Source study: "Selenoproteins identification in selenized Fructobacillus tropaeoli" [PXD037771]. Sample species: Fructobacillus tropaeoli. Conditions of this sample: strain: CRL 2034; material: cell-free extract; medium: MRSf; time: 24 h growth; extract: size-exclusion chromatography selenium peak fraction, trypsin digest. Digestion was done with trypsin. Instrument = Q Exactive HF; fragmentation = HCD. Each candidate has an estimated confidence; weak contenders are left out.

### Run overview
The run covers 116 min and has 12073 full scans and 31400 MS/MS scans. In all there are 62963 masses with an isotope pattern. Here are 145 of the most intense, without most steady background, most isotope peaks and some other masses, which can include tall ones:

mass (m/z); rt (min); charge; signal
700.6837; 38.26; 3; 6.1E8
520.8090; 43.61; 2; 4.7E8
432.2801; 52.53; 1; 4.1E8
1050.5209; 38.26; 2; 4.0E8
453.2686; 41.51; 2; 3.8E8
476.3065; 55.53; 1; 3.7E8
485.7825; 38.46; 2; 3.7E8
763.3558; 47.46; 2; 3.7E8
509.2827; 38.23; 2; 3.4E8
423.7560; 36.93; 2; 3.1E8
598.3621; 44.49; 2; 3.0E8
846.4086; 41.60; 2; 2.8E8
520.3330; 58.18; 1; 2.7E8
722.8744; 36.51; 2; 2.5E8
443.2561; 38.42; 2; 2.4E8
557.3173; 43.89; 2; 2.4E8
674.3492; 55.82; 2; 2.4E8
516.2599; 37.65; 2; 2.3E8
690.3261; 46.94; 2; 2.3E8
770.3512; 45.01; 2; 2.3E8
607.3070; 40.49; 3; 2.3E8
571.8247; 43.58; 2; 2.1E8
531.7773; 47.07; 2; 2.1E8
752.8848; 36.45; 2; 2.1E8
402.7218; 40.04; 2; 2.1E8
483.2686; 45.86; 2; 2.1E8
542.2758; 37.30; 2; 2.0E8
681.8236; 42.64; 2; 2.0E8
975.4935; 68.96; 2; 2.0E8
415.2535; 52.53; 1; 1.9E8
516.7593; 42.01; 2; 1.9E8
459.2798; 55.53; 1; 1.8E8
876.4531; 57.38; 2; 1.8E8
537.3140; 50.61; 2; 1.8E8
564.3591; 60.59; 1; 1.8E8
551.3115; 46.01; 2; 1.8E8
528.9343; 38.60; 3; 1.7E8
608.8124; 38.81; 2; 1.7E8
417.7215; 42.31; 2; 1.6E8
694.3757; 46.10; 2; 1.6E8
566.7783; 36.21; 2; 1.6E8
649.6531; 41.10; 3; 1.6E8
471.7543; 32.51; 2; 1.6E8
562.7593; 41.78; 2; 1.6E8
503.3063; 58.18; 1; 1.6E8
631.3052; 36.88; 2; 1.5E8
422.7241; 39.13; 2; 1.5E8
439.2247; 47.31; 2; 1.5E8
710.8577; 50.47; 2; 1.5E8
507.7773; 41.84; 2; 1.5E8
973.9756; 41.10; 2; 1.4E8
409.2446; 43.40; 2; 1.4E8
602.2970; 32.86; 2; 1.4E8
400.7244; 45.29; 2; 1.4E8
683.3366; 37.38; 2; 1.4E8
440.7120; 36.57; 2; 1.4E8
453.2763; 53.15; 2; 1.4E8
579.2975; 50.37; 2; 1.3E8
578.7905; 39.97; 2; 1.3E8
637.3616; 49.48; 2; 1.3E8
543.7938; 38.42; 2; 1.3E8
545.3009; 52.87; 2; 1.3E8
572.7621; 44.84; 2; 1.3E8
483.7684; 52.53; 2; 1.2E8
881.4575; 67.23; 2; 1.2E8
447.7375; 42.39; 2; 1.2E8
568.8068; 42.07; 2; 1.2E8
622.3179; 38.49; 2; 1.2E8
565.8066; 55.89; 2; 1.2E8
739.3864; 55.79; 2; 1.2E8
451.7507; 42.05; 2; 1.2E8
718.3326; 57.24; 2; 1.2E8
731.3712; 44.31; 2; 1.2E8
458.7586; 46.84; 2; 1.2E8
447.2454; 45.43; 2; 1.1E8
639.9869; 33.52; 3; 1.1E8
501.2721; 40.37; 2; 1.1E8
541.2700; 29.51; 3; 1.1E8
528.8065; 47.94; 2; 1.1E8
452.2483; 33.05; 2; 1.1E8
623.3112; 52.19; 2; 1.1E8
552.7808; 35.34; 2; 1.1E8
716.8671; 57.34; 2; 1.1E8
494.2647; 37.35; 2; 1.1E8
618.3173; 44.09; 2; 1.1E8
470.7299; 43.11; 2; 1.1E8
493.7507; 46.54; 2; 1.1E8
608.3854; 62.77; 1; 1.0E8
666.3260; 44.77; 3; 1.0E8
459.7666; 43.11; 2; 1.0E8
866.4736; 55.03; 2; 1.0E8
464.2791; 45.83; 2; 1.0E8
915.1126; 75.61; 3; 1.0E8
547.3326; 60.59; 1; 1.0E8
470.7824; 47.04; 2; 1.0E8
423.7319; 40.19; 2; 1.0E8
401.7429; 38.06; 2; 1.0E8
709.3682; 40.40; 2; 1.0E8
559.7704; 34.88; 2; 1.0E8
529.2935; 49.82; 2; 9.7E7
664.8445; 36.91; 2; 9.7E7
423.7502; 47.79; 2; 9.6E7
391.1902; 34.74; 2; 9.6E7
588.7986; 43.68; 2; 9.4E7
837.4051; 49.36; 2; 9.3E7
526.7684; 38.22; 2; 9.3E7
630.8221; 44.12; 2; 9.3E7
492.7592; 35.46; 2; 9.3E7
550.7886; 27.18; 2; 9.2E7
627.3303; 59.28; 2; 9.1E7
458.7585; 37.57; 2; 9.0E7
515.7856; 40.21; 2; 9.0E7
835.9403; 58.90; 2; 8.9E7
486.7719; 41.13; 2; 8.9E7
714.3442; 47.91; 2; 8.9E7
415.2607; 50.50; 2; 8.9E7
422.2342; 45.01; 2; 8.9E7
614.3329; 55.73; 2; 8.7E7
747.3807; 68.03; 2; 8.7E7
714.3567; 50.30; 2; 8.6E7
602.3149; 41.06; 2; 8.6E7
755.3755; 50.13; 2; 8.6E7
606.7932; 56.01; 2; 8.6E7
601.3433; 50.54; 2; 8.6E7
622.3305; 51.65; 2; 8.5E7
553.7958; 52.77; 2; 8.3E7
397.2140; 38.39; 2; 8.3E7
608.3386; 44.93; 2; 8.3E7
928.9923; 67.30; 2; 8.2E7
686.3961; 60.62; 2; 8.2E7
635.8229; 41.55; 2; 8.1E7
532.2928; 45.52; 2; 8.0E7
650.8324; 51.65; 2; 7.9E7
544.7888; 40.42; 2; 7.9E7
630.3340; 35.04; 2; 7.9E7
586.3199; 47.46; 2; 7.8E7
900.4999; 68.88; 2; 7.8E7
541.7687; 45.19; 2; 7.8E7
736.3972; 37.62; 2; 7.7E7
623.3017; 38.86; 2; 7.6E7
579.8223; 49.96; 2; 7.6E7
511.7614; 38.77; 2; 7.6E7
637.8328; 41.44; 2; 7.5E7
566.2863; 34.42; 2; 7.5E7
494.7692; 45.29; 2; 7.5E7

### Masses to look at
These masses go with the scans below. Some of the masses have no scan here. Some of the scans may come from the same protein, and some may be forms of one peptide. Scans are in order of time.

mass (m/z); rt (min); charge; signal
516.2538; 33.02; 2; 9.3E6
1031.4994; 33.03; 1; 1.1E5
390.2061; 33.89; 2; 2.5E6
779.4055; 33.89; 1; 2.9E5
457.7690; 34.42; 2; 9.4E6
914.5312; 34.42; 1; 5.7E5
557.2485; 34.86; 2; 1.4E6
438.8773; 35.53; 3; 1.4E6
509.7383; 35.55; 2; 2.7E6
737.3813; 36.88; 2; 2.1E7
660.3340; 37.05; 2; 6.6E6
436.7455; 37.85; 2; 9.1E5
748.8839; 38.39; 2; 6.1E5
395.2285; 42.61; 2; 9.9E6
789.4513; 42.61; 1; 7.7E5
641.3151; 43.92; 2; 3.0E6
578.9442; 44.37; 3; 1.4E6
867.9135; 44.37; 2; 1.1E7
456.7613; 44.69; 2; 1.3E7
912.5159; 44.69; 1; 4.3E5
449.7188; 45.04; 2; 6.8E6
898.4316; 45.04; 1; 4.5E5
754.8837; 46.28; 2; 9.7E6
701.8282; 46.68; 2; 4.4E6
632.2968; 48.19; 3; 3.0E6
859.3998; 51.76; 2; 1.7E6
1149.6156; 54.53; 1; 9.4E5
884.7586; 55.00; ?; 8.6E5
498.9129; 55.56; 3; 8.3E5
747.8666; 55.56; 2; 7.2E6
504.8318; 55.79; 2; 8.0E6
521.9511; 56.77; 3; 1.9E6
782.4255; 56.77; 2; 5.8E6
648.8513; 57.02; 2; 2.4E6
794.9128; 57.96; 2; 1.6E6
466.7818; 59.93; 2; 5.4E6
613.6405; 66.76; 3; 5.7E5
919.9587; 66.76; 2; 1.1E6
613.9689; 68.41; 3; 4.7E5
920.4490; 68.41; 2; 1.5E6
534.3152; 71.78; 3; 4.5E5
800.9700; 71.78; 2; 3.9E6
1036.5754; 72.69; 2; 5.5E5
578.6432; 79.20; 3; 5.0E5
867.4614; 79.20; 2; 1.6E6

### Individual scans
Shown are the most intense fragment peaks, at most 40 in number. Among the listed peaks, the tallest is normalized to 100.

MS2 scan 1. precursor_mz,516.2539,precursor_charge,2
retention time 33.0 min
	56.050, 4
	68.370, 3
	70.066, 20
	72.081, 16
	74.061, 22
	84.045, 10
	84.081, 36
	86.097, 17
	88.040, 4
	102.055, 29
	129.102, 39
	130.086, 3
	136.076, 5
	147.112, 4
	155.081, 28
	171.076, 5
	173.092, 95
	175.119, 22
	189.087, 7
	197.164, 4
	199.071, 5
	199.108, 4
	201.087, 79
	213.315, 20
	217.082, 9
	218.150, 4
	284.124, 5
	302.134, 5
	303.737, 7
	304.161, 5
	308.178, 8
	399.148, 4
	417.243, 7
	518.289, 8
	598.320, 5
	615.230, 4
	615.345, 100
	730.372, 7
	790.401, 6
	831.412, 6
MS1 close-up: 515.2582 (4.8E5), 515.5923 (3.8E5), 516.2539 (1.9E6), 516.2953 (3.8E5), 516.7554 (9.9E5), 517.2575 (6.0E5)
Potential peptides:
#1 AETDPTLER (0.99)
Peaks accounted for:
ion	m/z
y5	615.345
a2	173.092
b2	201.087
imm. E	102.055
y1	175.119
imm. T	74.061
imm. P	70.066
imm. L/I	86.097
imm. E-H2O	84.045
internal TD	217.082
y4	518.289
y5^2	308.178
y3	417.243
internal TD-CO	189.087
y6	730.372
y7	831.412
internal TD-H2O	199.071
b3-H2O	284.124
y2	304.161
y5-NH3	598.320
b3	302.134
b4-H2O	399.148
internal PT	199.108
imm. D	88.040

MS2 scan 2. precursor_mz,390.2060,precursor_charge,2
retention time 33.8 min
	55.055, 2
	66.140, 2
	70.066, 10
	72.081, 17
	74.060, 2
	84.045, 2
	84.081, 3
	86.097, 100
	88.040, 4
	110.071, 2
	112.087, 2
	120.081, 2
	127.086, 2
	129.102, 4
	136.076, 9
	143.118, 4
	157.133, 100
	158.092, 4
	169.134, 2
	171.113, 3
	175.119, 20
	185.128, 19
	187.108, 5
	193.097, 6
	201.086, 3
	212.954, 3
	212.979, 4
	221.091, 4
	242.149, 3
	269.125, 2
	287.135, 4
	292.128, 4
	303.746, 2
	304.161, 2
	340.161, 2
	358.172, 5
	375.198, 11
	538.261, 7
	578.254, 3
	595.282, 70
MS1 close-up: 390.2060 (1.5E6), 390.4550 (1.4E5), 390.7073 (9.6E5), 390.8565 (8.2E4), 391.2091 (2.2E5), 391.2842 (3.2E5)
Potential peptides:
#1 ALGYAER (0.99)
Peaks accounted for:
ion	m/z
imm. L/I	86.097
a2	157.133
y5	595.282
y1	175.119
b2	185.128
y3	375.198
imm. Y	136.076
y4	538.261
internal GY-CO	193.097
y3-NH3	358.172
internal LG-CO	143.118
internal GYA	292.128
internal GY	221.091
y1-NH3	158.092
y2-NH3	287.135
b3	242.149
internal LG	171.113
internal AE	201.086
y5-NH3	578.254
y2	304.161
imm. R-NH3	112.087
imm. E-H2O	84.045

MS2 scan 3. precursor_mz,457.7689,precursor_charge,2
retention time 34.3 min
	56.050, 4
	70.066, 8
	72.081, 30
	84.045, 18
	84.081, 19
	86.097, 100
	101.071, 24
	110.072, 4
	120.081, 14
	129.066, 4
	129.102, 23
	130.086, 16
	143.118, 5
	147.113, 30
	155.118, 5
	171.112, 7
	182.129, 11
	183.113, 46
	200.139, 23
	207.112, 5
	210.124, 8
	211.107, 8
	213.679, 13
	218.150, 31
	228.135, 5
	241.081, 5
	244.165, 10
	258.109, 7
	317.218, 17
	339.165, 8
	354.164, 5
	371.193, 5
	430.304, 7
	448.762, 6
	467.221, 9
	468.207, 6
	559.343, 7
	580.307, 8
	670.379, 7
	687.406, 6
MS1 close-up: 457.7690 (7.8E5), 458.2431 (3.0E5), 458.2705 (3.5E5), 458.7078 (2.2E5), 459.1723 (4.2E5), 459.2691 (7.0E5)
Potential peptides:
#1 QVQEIVAK (0.99)
Peaks accounted for:
ion	m/z
imm. L/I	86.097
y2	218.150
imm. V	72.081
y1	147.113
a1	101.071
y1-H2O	129.102
a2	200.139
imm. K-NH3	84.081
imm. E-H2O	84.045
y3	317.218
y1-NH3	130.086
b4-H2O	467.221
b3-NH3	339.165
b2-H2O	210.124
b2-NH3	211.107
b5-H2O	580.307
internal QE	258.109
y5	559.343
y4	430.304
y6-NH3	670.379
internal VA	171.112
b4-NH3	468.207
prec-H2O^2	448.762
y6	687.406
internal VA-CO	143.118
b2	228.135
internal QEI	371.193

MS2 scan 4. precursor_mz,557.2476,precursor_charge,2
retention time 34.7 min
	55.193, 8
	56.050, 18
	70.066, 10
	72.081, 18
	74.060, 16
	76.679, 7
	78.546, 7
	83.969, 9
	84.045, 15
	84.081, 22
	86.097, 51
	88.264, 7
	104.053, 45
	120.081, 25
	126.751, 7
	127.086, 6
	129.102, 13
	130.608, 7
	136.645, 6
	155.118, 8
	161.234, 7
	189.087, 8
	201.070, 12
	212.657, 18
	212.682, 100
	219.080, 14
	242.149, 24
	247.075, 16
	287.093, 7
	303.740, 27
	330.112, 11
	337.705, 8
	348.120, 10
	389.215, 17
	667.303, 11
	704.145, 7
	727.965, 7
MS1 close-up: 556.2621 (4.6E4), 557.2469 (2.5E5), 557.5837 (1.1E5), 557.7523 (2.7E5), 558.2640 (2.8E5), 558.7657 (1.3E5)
Potential peptides:
#1 MDTVYDGNAK (0.90)
Peaks accounted for:
ion	m/z
imm. M	104.053
imm. K-NH3	84.081
imm. V	72.081
y4	389.215
b2	247.075
imm. T	74.060
a2	219.080
y1-H2O	129.102
y6	667.303
b3-H2O	330.112
b3	348.120

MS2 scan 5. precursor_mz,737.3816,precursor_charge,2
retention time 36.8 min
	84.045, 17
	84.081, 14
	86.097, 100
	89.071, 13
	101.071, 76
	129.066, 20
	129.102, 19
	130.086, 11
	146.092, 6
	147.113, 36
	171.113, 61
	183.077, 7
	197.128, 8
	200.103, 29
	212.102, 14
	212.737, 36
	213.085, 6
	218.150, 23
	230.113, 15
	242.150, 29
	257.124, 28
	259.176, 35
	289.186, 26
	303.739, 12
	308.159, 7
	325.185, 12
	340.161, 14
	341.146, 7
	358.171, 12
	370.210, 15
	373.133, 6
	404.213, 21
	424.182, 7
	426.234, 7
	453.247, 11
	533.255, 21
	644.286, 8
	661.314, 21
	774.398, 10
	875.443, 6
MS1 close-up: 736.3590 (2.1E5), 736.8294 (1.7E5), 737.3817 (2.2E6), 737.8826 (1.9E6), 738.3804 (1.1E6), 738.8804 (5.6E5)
Potential peptides:
#1 IGAQTQTIQEDAAK (0.99)
Peaks accounted for:
ion	m/z
imm. L/I	86.097
imm. Q	101.071
b2	171.113
y1	147.113
b3	242.150
internal AQ	200.103
internal GAQ	257.124
y3	289.186
y2	218.150
y6	661.314
y5	533.255
y4	404.213
internal GA	129.066
y1-H2O	129.102
imm. E-H2O	84.045
internal QT	230.113
b4	370.210
imm. K-NH3	84.081
internal QTQ-H2O	340.161
internal QT-H2O	212.102
internal QTQ	358.171
b5-H2O	453.247
y1-NH3	130.086
y7	774.398
y6-NH3	644.286
y8	875.443
internal QED	373.133

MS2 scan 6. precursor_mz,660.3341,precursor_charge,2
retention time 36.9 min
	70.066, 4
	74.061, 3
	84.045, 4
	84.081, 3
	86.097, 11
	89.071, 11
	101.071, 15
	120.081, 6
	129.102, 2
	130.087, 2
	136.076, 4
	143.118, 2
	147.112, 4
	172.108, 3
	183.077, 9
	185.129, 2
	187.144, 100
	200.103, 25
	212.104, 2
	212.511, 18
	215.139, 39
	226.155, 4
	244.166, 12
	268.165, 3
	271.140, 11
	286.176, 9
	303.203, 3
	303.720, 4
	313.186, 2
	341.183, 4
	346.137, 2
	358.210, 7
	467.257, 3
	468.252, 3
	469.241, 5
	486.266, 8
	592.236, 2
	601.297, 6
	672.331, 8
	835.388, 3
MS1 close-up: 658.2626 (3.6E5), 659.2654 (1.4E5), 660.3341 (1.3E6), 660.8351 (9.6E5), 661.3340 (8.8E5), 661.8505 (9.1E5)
Potential peptides:
#1 TIAQAYADQNPK (0.99)
Peaks accounted for:
ion	m/z
a2	187.144
b2	215.139
internal AQ	200.103
imm. Q	101.071
y2	244.166
imm. L/I	86.097
internal AQA	271.140
b3	286.176
y6	672.331
y4	486.266
y3	358.210
y5	601.297
y4-NH3	469.241
imm. Y	136.076
imm. Q-NH3	84.045
y1	147.112
imm. P	70.066
y2-H2O	226.155
y3-NH3	341.183
internal AQ-CO	172.108
imm. K-NH3	84.081
a1	74.061
y7	835.388
b3-H2O	268.165
b5-H2O	467.257
internal IAQ	313.186
y1-H2O	129.102
internal NP	212.104
y1-NH3	130.087
internal IA	185.129

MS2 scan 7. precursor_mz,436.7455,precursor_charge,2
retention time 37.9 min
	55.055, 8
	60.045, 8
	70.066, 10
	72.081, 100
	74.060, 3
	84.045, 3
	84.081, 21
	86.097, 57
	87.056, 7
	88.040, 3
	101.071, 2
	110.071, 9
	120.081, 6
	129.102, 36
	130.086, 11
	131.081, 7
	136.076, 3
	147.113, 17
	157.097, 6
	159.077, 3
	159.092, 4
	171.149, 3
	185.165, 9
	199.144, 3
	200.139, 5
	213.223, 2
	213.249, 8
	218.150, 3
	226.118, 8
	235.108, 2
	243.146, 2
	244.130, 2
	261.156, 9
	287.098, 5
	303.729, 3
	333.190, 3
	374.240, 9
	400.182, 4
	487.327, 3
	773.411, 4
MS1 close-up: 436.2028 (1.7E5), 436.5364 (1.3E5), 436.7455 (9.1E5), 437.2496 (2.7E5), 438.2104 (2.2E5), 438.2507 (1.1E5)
Potential peptides:
#1 VGNDILNK (0.99)
Peaks accounted for:
ion	m/z
imm. V	72.081
imm. L/I	86.097
a2	129.102
imm. K-NH3	84.081
y1	147.113
y1-NH3	130.086
y2	261.156
y3	374.240
imm. N	87.056
b2	157.097
internal GND	287.098
y7	773.411
internal GNDI	400.182
imm. D	88.040
y4	487.327
a3	243.146
y2-NH3	244.130

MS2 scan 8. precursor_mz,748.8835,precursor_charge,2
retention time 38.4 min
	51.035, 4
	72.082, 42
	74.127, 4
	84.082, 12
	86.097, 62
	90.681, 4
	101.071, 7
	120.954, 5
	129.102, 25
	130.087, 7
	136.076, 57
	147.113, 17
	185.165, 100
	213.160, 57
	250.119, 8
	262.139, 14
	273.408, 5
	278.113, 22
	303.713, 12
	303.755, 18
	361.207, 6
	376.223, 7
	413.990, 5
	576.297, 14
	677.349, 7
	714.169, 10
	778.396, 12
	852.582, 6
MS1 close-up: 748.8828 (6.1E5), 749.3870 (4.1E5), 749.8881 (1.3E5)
Potential peptides:
#1 LVYNTQTTGGTVDK (0.99)
Peaks accounted for:
ion	m/z
a2	185.165
imm. L/I	86.097
b2	213.160
imm. Y	136.076
imm. V	72.082
y1-H2O	129.102
internal YN	278.113
y1	147.113
y2	262.139
y6	576.297
imm. K-NH3	84.082
y8	778.396
internal YN-CO	250.119
imm. Q	101.071
y7	677.349
b3	376.223
y1-NH3	130.087
y3	361.207

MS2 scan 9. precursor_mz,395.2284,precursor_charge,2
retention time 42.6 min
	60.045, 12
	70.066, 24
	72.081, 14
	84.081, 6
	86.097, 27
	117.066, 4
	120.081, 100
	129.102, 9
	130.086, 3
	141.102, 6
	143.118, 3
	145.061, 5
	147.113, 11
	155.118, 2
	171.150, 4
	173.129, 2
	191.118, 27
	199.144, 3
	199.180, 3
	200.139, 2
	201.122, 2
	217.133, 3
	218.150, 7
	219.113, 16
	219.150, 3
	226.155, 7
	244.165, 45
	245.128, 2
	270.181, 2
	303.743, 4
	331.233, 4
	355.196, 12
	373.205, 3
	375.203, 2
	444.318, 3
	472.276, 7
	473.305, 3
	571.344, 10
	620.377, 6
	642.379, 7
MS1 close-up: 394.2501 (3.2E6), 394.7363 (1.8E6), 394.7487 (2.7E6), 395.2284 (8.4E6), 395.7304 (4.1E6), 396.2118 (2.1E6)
Potential peptides:
#1 FAVVEPK (0.99)
Peaks accounted for:
ion	m/z
imm. F	120.081
y2	244.165
a2	191.118
imm. P	70.066
b2	219.113
imm. V	72.081
y3-H2O	355.196
y1	147.113
y5	571.344
y1-H2O	129.102
y4	472.276
y2-H2O	226.155
y6	642.379
imm. K-NH3	84.081
internal VV-CO	171.150
y1-NH3	130.086
y3	373.205
internal VV	199.144
internal AVV	270.181

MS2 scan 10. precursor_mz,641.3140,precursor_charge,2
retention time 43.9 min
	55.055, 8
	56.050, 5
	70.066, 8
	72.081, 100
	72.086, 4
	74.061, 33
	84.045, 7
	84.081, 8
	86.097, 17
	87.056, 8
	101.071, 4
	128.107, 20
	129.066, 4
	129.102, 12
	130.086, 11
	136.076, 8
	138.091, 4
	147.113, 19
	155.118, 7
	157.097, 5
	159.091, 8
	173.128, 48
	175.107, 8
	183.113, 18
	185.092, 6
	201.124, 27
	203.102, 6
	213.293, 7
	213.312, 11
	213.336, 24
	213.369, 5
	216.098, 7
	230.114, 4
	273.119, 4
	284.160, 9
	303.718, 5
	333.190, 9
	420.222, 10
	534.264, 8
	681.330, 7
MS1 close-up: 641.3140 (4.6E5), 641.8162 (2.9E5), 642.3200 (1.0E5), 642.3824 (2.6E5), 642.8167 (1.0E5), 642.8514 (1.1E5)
Potential peptides:
#1 VTTNGQFNSWK (0.99)
Peaks accounted for:
ion	m/z
imm. V	72.081
a2	173.128
imm. T	74.061
b2	201.124
y1	147.113
b2-H2O	183.113
y1-H2O	129.102
y1-NH3	130.086
y3	420.222
b3-H2O	284.160
y2	333.190
y4	534.264
imm. K-NH3	84.081
internal TT-CO	175.107
imm. N	87.056
imm. W	159.091
internal TN	216.098
y5	681.330
imm. Q-NH3	84.045
internal TT	203.102
internal TT-H2O	185.092
internal TNG	273.119
imm. Q	101.071

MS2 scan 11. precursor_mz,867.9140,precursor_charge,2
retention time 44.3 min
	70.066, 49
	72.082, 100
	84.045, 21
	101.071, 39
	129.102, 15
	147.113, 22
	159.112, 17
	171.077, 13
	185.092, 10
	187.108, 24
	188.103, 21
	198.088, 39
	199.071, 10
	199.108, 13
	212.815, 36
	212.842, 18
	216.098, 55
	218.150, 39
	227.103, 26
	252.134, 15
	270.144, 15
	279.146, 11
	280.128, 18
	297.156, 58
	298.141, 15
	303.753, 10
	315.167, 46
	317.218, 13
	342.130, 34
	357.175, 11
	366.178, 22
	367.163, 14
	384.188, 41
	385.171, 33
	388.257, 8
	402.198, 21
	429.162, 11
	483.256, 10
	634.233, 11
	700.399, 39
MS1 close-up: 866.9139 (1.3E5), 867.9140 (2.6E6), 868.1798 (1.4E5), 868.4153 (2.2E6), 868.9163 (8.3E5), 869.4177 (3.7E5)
Potential peptides:
#1 QSVSPEDYEPTNAVAK (0.99)
Peaks accounted for:
ion	m/z
imm. V	72.082
b3-H2O	297.156
b2	216.098
imm. P	70.066
b3	315.167
b4-H2O	384.188
y7	700.399
a1	101.071
b2-H2O	198.088
y2	218.150
internal PED	342.130
b4-NH3	385.171
internal PE	227.103
internal SV	187.108
y1	147.113
b4	402.198
imm. E-H2O	84.045
a2	188.103
internal SV-CO	159.112
y1-H2O	129.102
b3-NH3	298.141
y3	317.218
internal PT	199.108
internal PEDYE	634.233
internal SPED	429.162
internal SP	185.092
internal PTNAV	483.256
b2-NH3	199.071
y4	388.257

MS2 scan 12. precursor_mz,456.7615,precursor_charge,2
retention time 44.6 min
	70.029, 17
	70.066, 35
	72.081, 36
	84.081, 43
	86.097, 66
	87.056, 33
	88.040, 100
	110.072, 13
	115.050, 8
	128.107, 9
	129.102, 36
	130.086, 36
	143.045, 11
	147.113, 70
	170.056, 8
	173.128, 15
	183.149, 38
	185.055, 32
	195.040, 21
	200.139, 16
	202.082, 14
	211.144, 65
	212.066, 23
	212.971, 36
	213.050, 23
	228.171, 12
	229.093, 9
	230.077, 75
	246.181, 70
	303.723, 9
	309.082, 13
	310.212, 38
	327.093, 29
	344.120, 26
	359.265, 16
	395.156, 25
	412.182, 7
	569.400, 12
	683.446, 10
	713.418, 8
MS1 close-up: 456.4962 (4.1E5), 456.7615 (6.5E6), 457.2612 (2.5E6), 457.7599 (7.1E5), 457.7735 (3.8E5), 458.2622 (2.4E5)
Potential peptides:
#1 DNNIPIVK (0.99)
Peaks accounted for:
ion	m/z
a1	88.040
b2	230.077
y1	147.113
y2	246.181
imm. L/I	86.097
internal IP	211.144
imm. K-NH3	84.081
internal IP-CO	183.149
internal PIV	310.212
imm. V	72.081
y1-H2O	129.102
y1-NH3	130.086
imm. P	70.066
imm. N	87.056
b3-NH3	327.093
b3	344.120
b2-NH3	213.050
b2-H2O	212.066
y3	359.265
a2	202.082
y5	569.400
y2-H2O	228.171
y6	683.446
internal NN	229.093

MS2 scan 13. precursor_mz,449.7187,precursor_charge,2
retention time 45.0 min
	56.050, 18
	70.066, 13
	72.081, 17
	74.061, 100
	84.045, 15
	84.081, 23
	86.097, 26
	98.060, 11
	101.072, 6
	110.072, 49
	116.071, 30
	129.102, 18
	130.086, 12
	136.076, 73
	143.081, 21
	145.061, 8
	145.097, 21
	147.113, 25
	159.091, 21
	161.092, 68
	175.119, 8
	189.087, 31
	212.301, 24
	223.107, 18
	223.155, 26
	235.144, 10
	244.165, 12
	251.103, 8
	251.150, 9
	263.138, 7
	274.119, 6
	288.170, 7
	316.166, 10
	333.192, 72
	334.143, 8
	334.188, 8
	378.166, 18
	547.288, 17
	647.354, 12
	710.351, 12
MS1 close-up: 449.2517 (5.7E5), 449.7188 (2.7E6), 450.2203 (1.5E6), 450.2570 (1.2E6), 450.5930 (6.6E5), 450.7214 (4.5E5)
Potential peptides:
#1 TSYVDWK (0.99)
Peaks accounted for:
ion	m/z
a1	74.061
imm. Y	136.076
y2	333.192
a2	161.092
b2	189.087
y1	147.113
imm. K-NH3	84.081
imm. W	159.091
y1-H2O	129.102
internal SY-CO	223.107
internal YVD	378.166
imm. V	72.081
y4	547.288
y5	710.351
y1-NH3	130.086
internal YV-CO	235.144
y2-NH3	316.166
internal SY	251.103
b3-H2O	334.143
internal YV	263.138

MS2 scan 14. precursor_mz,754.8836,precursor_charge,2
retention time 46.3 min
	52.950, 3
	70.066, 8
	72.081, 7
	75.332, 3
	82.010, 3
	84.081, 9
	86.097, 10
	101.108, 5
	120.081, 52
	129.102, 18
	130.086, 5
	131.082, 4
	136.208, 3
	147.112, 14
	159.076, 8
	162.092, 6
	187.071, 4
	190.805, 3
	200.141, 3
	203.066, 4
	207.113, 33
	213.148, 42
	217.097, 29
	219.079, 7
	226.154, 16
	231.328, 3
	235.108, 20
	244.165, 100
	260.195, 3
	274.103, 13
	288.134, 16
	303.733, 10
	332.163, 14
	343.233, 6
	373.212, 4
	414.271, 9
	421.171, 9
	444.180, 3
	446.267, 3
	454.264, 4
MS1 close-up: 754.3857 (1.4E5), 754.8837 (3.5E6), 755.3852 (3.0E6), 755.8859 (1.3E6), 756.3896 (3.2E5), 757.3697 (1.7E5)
Potential peptides:
#1 FSADSTGQTSIAVPK (0.90)
Peaks accounted for:
ion	m/z
y2	244.165
imm. F	120.081
a2	207.113
b2-H2O	217.097
b2	235.108
y1-H2O	129.102
y2-H2O	226.154
b3-H2O	288.134
y1	147.112
internal SAD	274.103
imm. L/I	86.097
b4	421.171
imm. K-NH3	84.081
y4	414.271
internal SA	159.076
imm. P	70.066
imm. V	72.081
y3	343.233
y1-NH3	130.086
imm. K	101.108
internal SA-CO	131.082
internal AD	187.071
internal DS	203.066

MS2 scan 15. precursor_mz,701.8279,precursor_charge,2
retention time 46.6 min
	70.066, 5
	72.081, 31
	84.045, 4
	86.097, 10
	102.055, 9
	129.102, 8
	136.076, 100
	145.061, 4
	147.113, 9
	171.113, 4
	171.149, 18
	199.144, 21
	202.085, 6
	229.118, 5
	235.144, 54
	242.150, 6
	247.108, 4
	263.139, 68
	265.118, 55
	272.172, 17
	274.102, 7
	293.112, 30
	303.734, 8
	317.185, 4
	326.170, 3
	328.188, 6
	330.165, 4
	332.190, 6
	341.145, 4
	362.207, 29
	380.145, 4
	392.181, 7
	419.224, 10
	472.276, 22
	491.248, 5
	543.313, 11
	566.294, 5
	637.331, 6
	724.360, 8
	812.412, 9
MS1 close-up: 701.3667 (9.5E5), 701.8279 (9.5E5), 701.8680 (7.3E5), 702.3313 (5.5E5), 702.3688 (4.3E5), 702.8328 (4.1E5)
Potential peptides:
#1 YESGELSAFSGQK (0.99)
Peaks accounted for:
ion	m/z
imm. Y	136.076
a2	265.118
b2	293.112
y4	419.224
imm. L/I	86.097
y1	147.113
imm. E	102.055
y1-H2O	129.102
y7	724.360
internal ESG	274.102
y6	637.331
y3	332.190
y5	566.294
internal ELS	330.165
b3	380.145
imm. E-H2O	84.045

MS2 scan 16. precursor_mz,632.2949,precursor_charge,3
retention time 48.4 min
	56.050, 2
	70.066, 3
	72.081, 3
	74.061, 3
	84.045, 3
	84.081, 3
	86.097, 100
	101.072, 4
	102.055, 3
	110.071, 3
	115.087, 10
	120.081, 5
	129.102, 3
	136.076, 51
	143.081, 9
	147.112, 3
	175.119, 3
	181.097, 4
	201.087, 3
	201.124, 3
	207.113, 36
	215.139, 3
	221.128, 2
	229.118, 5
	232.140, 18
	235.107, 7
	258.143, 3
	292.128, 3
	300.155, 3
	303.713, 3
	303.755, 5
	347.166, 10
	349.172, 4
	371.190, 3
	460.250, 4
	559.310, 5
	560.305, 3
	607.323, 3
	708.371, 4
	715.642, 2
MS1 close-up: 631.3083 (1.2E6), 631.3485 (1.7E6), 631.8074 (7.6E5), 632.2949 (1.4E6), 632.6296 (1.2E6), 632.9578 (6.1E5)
Potential peptides:
#1 AYGSNNHSNELTFIN[Deamidated]GR (0.99)
Peaks accounted for:
ion	m/z
imm. L/I	86.097
imm. Y	136.076
a2	207.113
y2	232.140
y3	347.166
b2	235.107
internal IN[Deamidated]	229.118
imm. F	120.081
y6	708.371
y4	460.250
internal IN[Deamidated]-CO	201.124
y5	607.323
imm. H	110.071
imm. T	74.061
imm. E-H2O	84.045
imm. E	102.055
b3	292.128
internal LT	215.139
y1	175.119

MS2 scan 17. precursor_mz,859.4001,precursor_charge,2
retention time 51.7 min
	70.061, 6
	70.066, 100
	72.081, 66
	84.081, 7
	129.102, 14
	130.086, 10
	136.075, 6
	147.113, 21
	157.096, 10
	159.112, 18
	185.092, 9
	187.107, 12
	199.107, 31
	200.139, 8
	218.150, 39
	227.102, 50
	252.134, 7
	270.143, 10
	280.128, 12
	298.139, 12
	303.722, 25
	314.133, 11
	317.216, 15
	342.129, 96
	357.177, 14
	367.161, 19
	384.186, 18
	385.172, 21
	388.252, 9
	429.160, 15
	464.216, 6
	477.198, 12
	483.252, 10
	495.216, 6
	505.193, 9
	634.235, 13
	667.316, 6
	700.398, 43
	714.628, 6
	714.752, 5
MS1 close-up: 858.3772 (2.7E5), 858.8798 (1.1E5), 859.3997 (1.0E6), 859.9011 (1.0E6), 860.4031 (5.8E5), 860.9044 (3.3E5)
Compared with scan 11, the neutral mass is about 17.03 Da lighter. Recurring here: scan 11's y1, y2, y3, y4 and y7. Moved by the same mass: scan 11's b3 to 298.139, b4 to 385.172.
Potential peptides:
#1 [Gln->pyro-Glu]-QSVSPEDYEPTNAVAK (0.90)
Peaks accounted for:
ion	m/z
imm. P	70.066
internal PED	342.129
imm. V	72.081
internal PE	227.102
y7	700.398
y2	218.150
internal PT	199.107
y1	147.113
b4	385.172
b4-H2O	367.161
internal SV-CO	159.112
internal PTNA	384.186
y3	317.216
internal SPED	429.160
a4	357.177
y1-H2O	129.102
internal PEDYE	634.235
b3-H2O	280.128
b3	298.139
internal SV	187.107
internal SPE	314.133
y1-NH3	130.086
a3	270.143
internal SP-CO	157.096
internal SP	185.092
y4	388.252
internal PEDY	505.193
y2-H2O	200.139
imm. K-NH3	84.081
imm. Y	136.075
b5-H2O	464.216
y12^2	667.316

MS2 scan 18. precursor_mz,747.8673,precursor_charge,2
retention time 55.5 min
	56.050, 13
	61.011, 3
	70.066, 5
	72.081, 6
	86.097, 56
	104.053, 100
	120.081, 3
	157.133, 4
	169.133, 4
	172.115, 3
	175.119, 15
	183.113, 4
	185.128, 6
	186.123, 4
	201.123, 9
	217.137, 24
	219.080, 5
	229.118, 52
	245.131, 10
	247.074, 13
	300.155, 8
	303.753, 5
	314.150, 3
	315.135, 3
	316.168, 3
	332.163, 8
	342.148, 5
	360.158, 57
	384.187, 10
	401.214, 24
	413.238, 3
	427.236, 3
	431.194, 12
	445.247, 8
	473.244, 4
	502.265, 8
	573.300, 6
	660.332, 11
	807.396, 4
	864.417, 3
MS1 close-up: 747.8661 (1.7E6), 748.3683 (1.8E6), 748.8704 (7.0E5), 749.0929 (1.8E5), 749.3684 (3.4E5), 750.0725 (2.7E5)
Potential peptides:
#1 IDMIASGFSATPER (0.99)
Peaks accounted for:
ion	m/z
imm. M	104.053
b3	360.158
imm. L/I	86.097
b2	229.118
y3	401.214
internal MI-CO	217.137
y1	175.119
internal DM	247.074
internal DMIA	431.194
y6	660.332
internal MI	245.131
y3-NH3	384.187
a2	201.123
y4	502.265
a3	332.163
a4	445.247
y5	573.300
internal IA	185.128
imm. P	70.066
b3-H2O	342.148
internal DM-CO	219.080
b4	473.244
internal IA-CO	157.133
y7	807.396
internal MIA	316.168
imm. F	120.081
y8	864.417

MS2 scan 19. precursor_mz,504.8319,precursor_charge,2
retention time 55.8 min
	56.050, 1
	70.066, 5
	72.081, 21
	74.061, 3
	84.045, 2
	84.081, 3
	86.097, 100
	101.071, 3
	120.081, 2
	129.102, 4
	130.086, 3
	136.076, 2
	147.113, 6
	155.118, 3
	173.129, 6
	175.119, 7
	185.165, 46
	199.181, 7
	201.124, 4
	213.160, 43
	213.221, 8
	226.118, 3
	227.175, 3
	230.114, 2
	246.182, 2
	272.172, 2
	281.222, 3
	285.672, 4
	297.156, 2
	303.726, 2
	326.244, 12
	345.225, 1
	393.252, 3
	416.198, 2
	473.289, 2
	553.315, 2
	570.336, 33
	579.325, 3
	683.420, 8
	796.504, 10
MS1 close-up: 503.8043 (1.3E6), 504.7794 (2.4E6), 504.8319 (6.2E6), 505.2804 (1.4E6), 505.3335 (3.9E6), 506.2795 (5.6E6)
Potential peptides:
#1 LVILPQAVR (0.99)
Peaks accounted for:
ion	m/z
imm. L/I	86.097
a2	185.165
b2	213.160
y5	570.336
imm. V	72.081
b3	326.244
y7	796.504
y6	683.420
internal IL-CO	199.181
y1	175.119
imm. P	70.066
y5^2	285.672
internal IL	227.175
internal PQ	226.118
imm. Q	101.071
internal PQA	297.156
imm. Q-NH3	84.045
y5-NH3	553.315
y3	345.225

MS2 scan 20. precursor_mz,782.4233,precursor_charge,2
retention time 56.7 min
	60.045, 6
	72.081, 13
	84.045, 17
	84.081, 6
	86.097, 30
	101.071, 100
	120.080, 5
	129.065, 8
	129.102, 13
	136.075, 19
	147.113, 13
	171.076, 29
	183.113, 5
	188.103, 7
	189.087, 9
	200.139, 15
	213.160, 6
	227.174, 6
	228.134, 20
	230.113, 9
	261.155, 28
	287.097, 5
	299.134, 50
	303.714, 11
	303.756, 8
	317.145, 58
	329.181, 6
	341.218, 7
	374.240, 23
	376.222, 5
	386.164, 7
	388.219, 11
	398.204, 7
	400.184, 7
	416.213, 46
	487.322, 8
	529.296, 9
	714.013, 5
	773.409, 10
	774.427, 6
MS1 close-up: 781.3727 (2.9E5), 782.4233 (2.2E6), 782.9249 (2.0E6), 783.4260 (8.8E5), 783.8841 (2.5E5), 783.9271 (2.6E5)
Compared with scan 7, the neutral mass is about 691.36 Da heavier. The peaks in common include scan 7's y1, y2, y3, y4 and y7.
Potential peptides:
#1 STQVLYVGNDILNK (0.99)
Peaks accounted for:
ion	m/z
imm. Q	101.071
b3	317.145
b3-H2O	299.134
b4	416.213
imm. L/I	86.097
b2-H2O	171.076
y2	261.155
y3	374.240
internal QV	228.134
imm. Y	136.075
imm. Q-NH3	84.045
internal QV-CO	200.139
y1-H2O	129.102
y1	147.113
imm. V	72.081
a4	388.219
y7	773.409
internal TQ	230.113
b5	529.296
b2	189.087
y4	487.322
internal QVL	341.218
internal GNDI	400.184
b4-H2O	398.204
internal VGND	386.164
internal IL	227.174
a1	60.045
imm. K-NH3	84.081
internal TQV	329.181
internal VL	213.160
internal GND	287.097
internal VLY	376.222

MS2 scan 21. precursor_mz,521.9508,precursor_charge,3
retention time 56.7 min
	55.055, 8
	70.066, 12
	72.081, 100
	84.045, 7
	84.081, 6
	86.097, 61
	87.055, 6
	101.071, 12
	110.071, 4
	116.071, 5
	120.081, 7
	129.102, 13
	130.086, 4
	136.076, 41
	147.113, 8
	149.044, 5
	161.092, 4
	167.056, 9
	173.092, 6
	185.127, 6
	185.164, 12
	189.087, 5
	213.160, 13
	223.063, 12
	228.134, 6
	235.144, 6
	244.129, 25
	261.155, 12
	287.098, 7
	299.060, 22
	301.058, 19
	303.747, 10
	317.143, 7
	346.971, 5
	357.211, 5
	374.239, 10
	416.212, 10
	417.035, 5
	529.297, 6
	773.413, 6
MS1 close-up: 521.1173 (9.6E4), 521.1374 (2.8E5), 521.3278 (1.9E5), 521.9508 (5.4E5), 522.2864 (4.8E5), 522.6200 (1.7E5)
Same neutral mass as scan 20, in a different charge state and at about the same time. Recurring here: that scan's b2, b3, b4, b5, y1, y2, y3 and y7.
Potential peptides:
#1 STQVLYVGNDILNK (0.99)
Peaks accounted for:
ion	m/z
imm. V	72.081
imm. L/I	86.097
imm. Y	136.076
y2-NH3	244.129
y1-H2O	129.102
internal VL	213.160
internal VL-CO	185.164
y2	261.155
imm. Q	101.071
y3	374.239
b4	416.212
y1	147.113
imm. Q-NH3	84.045
internal GND	287.098
b3	317.143
y7	773.413
imm. N	87.055
imm. K-NH3	84.081
internal QV	228.134
b5	529.297
y3-NH3	357.211
b2	189.087
y1-NH3	130.086
a2	161.092

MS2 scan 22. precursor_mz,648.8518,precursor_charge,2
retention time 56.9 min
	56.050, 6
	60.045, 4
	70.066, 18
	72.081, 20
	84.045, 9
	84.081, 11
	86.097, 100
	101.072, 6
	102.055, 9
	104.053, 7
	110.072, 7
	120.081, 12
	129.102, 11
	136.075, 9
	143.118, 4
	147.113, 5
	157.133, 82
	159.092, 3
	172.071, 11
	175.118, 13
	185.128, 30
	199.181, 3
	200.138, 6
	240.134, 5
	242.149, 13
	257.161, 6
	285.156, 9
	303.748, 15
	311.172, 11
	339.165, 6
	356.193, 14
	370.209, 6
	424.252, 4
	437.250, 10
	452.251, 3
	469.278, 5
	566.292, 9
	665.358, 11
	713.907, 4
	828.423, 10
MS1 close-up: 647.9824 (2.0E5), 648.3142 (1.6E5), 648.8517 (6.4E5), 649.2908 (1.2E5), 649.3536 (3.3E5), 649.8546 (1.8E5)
Potential peptides:
#1 AIGNIYVEYVR (0.99)
Peaks accounted for:
ion	m/z
imm. L/I	86.097
a2	157.133
b2	185.128
imm. V	72.081
b4	356.193
y1	175.118
b3	242.149
y5	665.358
internal GN	172.071
y6	828.423
y3	437.250
imm. E-H2O	84.045
imm. Y	136.075
y4	566.292
internal IGN	285.156
imm. E	102.055
y2-NH3	257.161
b4-NH3	339.165
b5	469.278
b5-NH3	452.251

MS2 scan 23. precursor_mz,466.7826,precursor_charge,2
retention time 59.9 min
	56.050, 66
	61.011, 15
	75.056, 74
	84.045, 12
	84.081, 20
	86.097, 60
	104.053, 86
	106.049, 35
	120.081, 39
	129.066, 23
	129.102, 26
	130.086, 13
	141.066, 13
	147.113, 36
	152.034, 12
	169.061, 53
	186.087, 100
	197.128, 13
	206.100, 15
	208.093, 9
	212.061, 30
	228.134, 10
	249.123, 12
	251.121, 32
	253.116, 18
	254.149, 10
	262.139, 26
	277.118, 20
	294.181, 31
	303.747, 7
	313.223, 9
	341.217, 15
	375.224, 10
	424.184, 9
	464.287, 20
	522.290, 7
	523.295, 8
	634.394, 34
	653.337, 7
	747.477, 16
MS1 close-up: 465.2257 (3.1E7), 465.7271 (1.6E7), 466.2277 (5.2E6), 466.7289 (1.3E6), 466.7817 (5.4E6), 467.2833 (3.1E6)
Potential peptides:
#1 GQIGLGLFK (0.90)
#2 GQIGLGIFK (0.05)
The I/L forms fit the peaks equally well.
Peaks accounted for (best match):
ion	m/z
b2	186.087
imm. L/I	86.097
b2-NH3	169.061
imm. F	120.081
y1	147.113
y6	634.394
y2	294.181
y1-H2O	129.102
y4	464.287
imm. K-NH3	84.081
y7	747.477
internal IGLG	341.217
y1-NH3	130.086
imm. Q-NH3	84.045
internal GLG	228.134

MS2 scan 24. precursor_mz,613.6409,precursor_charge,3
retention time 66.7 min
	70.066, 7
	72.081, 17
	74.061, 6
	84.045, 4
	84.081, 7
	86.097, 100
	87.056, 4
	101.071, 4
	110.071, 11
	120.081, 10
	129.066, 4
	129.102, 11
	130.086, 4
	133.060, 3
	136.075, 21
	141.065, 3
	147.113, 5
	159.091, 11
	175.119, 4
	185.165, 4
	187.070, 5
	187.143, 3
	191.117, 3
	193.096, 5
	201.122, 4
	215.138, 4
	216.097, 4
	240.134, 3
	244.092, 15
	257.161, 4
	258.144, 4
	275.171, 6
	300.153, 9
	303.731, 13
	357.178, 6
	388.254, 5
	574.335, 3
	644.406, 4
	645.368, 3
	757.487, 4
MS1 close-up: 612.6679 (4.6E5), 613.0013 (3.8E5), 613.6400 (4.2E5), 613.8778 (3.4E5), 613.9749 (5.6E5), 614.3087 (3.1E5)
Potential peptides:
#1 ADIAFGNGLGYDAWLQK (0.90)
Peaks accounted for:
ion	m/z
imm. L/I	86.097
imm. Y	136.075
y1-H2O	129.102
imm. W	159.091
imm. F	120.081
b3	300.153
imm. K-NH3	84.081
y2	275.171
y1^2	74.061
y1	147.113
y3	388.254
b2	187.070
imm. Q-NH3	84.045
imm. Q	101.071
imm. N	87.056
y1-NH3	130.086
y2-NH3	258.144
y2-H2O	257.161
y5	645.368
y4	574.335

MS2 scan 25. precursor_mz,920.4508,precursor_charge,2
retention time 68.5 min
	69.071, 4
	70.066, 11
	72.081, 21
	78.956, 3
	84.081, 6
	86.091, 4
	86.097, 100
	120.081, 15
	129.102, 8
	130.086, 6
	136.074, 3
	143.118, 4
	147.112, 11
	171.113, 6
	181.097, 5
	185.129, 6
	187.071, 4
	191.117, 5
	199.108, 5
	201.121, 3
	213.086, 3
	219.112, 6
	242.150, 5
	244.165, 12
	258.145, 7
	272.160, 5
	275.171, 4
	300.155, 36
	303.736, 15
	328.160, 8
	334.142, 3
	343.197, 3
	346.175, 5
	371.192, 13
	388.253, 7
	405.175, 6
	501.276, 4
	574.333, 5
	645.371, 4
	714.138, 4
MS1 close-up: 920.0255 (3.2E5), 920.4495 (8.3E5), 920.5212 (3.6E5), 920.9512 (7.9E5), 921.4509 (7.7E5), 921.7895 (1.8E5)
Against scan 24, this peptide measures about 0.99 Da heavier. Recurring here: that scan's b2, b3, y1, y2, y3, y4 and y5.
Potential peptides:
#1 ADIAFGN[Deamidated]GLGYDAWLQK (0.90)
Peaks accounted for:
ion	m/z
imm. L/I	86.097
b3	300.155
imm. F	120.081
b4	371.192
y1	147.112
y1-H2O	129.102
y3	388.253
y2-NH3	258.145
internal AF	219.112
internal GL	171.113
internal IA	185.129
imm. K-NH3	84.081
y1-NH3	130.086
a3	272.160
internal LQ	242.150
y4	574.333
internal AF-CO	191.117
y2	275.171
y5	645.371
b2	187.071
internal GL-CO	143.118
a4	343.197
imm. Y	136.074

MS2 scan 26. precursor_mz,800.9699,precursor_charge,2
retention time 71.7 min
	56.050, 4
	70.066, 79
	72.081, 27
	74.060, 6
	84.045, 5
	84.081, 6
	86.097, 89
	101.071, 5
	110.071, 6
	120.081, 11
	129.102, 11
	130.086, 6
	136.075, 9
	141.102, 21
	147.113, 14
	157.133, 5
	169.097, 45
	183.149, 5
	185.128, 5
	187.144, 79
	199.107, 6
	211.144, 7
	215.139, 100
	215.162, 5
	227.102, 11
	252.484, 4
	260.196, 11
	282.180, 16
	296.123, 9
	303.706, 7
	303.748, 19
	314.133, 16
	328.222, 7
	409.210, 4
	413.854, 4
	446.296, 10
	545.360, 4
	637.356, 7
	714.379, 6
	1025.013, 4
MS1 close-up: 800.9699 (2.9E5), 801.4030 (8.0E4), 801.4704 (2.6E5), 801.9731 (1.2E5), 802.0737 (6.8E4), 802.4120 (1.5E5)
Potential peptides:
#1 TILPALGNEFVSVIK (0.90)
Peaks accounted for:
ion	m/z
b2	215.139
imm. L/I	86.097
a2	187.144
imm. P	70.066
internal PA	169.097
imm. V	72.081
internal PA-CO	141.102
internal LPA	282.180
y1	147.113
y2	260.196
y1-H2O	129.102
imm. F	120.081
y4	446.296
internal LP	211.144
y12^2	637.356
b3	328.222
y1-NH3	130.086
a1	74.060
imm. K-NH3	84.081
internal AL-CO	157.133
imm. E-H2O	84.045
internal LP-CO	183.149
internal AL	185.128
y5	545.360

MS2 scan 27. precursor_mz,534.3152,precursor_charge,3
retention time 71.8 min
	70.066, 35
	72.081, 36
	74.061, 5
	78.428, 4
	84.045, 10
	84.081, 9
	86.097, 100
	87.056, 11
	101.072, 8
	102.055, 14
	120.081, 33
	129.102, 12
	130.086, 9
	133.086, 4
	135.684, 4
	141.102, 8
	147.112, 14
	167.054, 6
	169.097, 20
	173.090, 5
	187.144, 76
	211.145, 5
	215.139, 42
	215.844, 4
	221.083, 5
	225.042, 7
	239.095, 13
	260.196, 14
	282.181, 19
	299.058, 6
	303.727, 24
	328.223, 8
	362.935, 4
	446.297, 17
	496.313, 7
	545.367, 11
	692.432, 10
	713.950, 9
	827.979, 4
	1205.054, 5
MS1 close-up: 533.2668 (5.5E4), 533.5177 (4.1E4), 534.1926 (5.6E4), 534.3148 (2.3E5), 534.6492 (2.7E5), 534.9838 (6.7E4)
The same neutral mass as scan 26, in a different charge state and at about the same time. Shared peaks include scan 26's b2, b3, y1, y2, y4 and y5.
Potential peptides:
#1 TILPALGNEFVSVIK (0.99)
Peaks accounted for:
ion	m/z
imm. L/I	86.097
a2	187.144
b2	215.139
imm. V	72.081
imm. P	70.066
imm. F	120.081
internal PA	169.097
internal LPA	282.181
y4	446.297
imm. E	102.055
y2	260.196
y1	147.112
y1-H2O	129.102
y5	545.367
imm. N	87.056
imm. E-H2O	84.045
y6	692.432
y1-NH3	130.086
imm. K-NH3	84.081
b3	328.223
internal PA-CO	141.102
b5	496.313
internal LP	211.145
y1^2	74.061

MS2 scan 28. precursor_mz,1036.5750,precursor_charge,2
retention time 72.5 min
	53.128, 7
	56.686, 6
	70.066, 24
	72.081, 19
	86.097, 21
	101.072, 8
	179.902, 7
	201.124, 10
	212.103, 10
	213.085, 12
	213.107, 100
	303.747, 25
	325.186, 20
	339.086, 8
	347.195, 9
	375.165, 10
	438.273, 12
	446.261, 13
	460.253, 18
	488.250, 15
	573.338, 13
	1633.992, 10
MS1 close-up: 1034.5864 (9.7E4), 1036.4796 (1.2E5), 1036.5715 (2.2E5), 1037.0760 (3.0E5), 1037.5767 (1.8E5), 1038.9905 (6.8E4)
Potential peptides:
#1 YPNLISQLSQGVVAGVVAEK (0.60)
Peaks accounted for:
ion	m/z
imm. P	70.066
imm. L/I	86.097
internal PNL	325.186
imm. V	72.081
a4	460.253
b4	488.250
y4	446.261
internal PNLI	438.273
b3	375.165
y3	347.195
imm. Q	101.072

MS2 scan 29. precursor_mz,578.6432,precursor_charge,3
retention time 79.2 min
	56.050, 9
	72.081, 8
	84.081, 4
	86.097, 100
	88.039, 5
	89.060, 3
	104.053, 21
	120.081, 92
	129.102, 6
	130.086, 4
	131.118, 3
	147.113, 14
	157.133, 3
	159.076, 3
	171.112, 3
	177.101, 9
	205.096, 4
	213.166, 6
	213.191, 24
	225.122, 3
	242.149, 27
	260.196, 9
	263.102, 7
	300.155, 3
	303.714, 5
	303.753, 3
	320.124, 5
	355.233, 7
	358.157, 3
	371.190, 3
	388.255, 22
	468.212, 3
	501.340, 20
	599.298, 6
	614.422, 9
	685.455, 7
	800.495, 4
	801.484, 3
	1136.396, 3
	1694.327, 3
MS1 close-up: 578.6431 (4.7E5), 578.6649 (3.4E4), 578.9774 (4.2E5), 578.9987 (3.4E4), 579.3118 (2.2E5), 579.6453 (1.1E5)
Potential peptides:
#1 IQIEDMGFDALLGALK (0.99)
Peaks accounted for:
ion	m/z
imm. L/I	86.097
imm. F	120.081
b2	242.149
y4	388.255
imm. M	104.053
y5	501.340
y1	147.113
y6	614.422
internal GF-CO	177.101
y2	260.196
internal FD	263.102
b3	355.233
y7	685.455
b5	599.298
y1-H2O	129.102
internal GFD	320.124
imm. D	88.039
y8	800.495
internal GF	205.096
y1-NH3	130.086
imm. K-NH3	84.081
internal DAL	300.155
b2-NH3	225.122
internal LG	171.112
internal QIE	371.190
internal IED	358.157

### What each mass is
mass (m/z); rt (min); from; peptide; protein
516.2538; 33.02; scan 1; AETDPTLER; Amino acid ABC transporter periplasmic protein (A0A3F3H202)
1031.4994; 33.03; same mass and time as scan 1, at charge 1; AETDPTLER; Amino acid ABC transporter periplasmic protein (A0A3F3H202)
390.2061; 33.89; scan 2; ALGYAER; Amino acid ABC transporter periplasmic protein (A0A3F3H202)
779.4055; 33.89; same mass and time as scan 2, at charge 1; ALGYAER; Amino acid ABC transporter periplasmic protein (A0A3F3H202)
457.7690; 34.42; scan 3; QVQEIVAK; mtsA2
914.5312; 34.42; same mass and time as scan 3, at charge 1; QVQEIVAK; mtsA2
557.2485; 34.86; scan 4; MDTVYDGNAK; TM2 domain (A0A3F3HAE8)
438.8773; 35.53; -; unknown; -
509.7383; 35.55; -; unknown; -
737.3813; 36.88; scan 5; IGAQTQTIQEDAAK; Amino acid ABC transporter periplasmic protein (A0A3F3H202)
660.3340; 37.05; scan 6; TIAQAYADQNPK; Amino acid ABC transporter periplasmic protein (A0A3F3H202)
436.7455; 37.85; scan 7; VGNDILNK; mtsA2
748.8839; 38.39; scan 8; LVYNTQTTGGTVDK; mtsA2
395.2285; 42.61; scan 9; FAVVEPK; Amino acid ABC transporter periplasmic protein (A0A3F3H202)
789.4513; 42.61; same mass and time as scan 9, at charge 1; FAVVEPK; Amino acid ABC transporter periplasmic protein (A0A3F3H202)
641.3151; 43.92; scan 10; VTTNGQFNSWK; Amino acid ABC transporter periplasmic protein (A0A3F3H202)
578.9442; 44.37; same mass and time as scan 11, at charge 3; QSVSPEDYEPTNAVAK; mtsA2
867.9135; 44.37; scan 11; QSVSPEDYEPTNAVAK; mtsA2
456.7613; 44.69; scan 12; DNNIPIVK; mtsA2
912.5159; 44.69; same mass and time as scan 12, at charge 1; DNNIPIVK; mtsA2
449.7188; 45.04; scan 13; TSYVDWK; mtsA2
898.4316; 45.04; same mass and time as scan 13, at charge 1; TSYVDWK; mtsA2
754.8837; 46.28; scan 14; FSADSTGQTSIAVPK; Amino acid ABC transporter periplasmic protein (A0A3F3H202)
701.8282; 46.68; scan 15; YESGELSAFSGQK; Amino acid ABC transporter periplasmic protein (A0A3F3H202)
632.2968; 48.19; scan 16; AYGSNNHSNELTFIN[Deamidated]GR; TM2 domain (A0A3F3HAE8)
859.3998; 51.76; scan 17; [Gln->pyro-Glu]-QSVSPEDYEPTNAVAK; mtsA2
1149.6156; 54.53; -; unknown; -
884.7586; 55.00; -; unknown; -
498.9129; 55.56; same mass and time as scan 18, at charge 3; IDMIASGFSATPER; Amino acid ABC transporter periplasmic protein (A0A3F3H202)
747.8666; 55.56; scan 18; IDMIASGFSATPER; Amino acid ABC transporter periplasmic protein (A0A3F3H202)
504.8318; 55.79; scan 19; LVILPQAVR; Amino acid ABC transporter periplasmic protein (A0A3F3H202)
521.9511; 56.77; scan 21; STQVLYVGNDILNK; mtsA2
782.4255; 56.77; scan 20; STQVLYVGNDILNK; mtsA2
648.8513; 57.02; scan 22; AIGNIYVEYVR; Amino acid ABC transporter periplasmic protein (A0A3F3H202)
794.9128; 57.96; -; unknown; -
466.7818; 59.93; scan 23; GQIGLGLFK; TM2 domain (A0A3F3HAE8)
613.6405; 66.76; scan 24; ADIAFGNGLGYDAWLQK; mtsA2
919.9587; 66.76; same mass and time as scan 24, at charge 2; ADIAFGNGLGYDAWLQK; mtsA2
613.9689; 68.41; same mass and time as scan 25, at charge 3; ADIAFGN[Deamidated]GLGYDAWLQK; mtsA2
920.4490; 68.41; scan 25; ADIAFGN[Deamidated]GLGYDAWLQK; mtsA2
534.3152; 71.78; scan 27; TILPALGNEFVSVIK; Amino acid ABC transporter periplasmic protein (A0A3F3H202)
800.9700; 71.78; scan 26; TILPALGNEFVSVIK; Amino acid ABC transporter periplasmic protein (A0A3F3H202)
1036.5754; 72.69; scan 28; YPNLISQLSQGVVAGVVAEK (uncertain); Amino acid ABC transporter periplasmic protein (A0A3F3H202), if the peptide is right
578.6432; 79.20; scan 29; IQIEDMGFDALLGALK; Amino acid ABC transporter periplasmic protein (A0A3F3H202)
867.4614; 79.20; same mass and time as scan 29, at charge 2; IQIEDMGFDALLGALK; Amino acid ABC transporter periplasmic protein (A0A3F3H202)

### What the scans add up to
- Scans 1, 2, 5, 6, 9, 10, 14, 15, 18, 19, 22, 26, 27 and 29: 13 peptides of Amino acid ABC transporter periplasmic protein (FTRO_0021730, A0A3F3H202). These scans cover residues 37-45, 94-109, 113-126, 153-179, 212-245, 261-271, 332-342, 414-437 and 485-491 of its 495 residues. Scan 28 may belong here too.
- Scans 3, 7, 8, 11, 12, 13, 17, 20, 21, 24 and 25: 8 peptides of ABC transporter substrate-binding protein (mtsA2, A0A3F3H2L0). These scans cover residues 71-86, 91-107, 114-127, 247-260, 267-274, 283-289 and 295-302 of its 302 residues.
- Scans 4, 16 and 23: 3 peptides of TM2 domain (FTRO_0032020, A0A3F3HAE8). These scans cover residues 1-10, 38-46 and 70-86 of its 89 residues.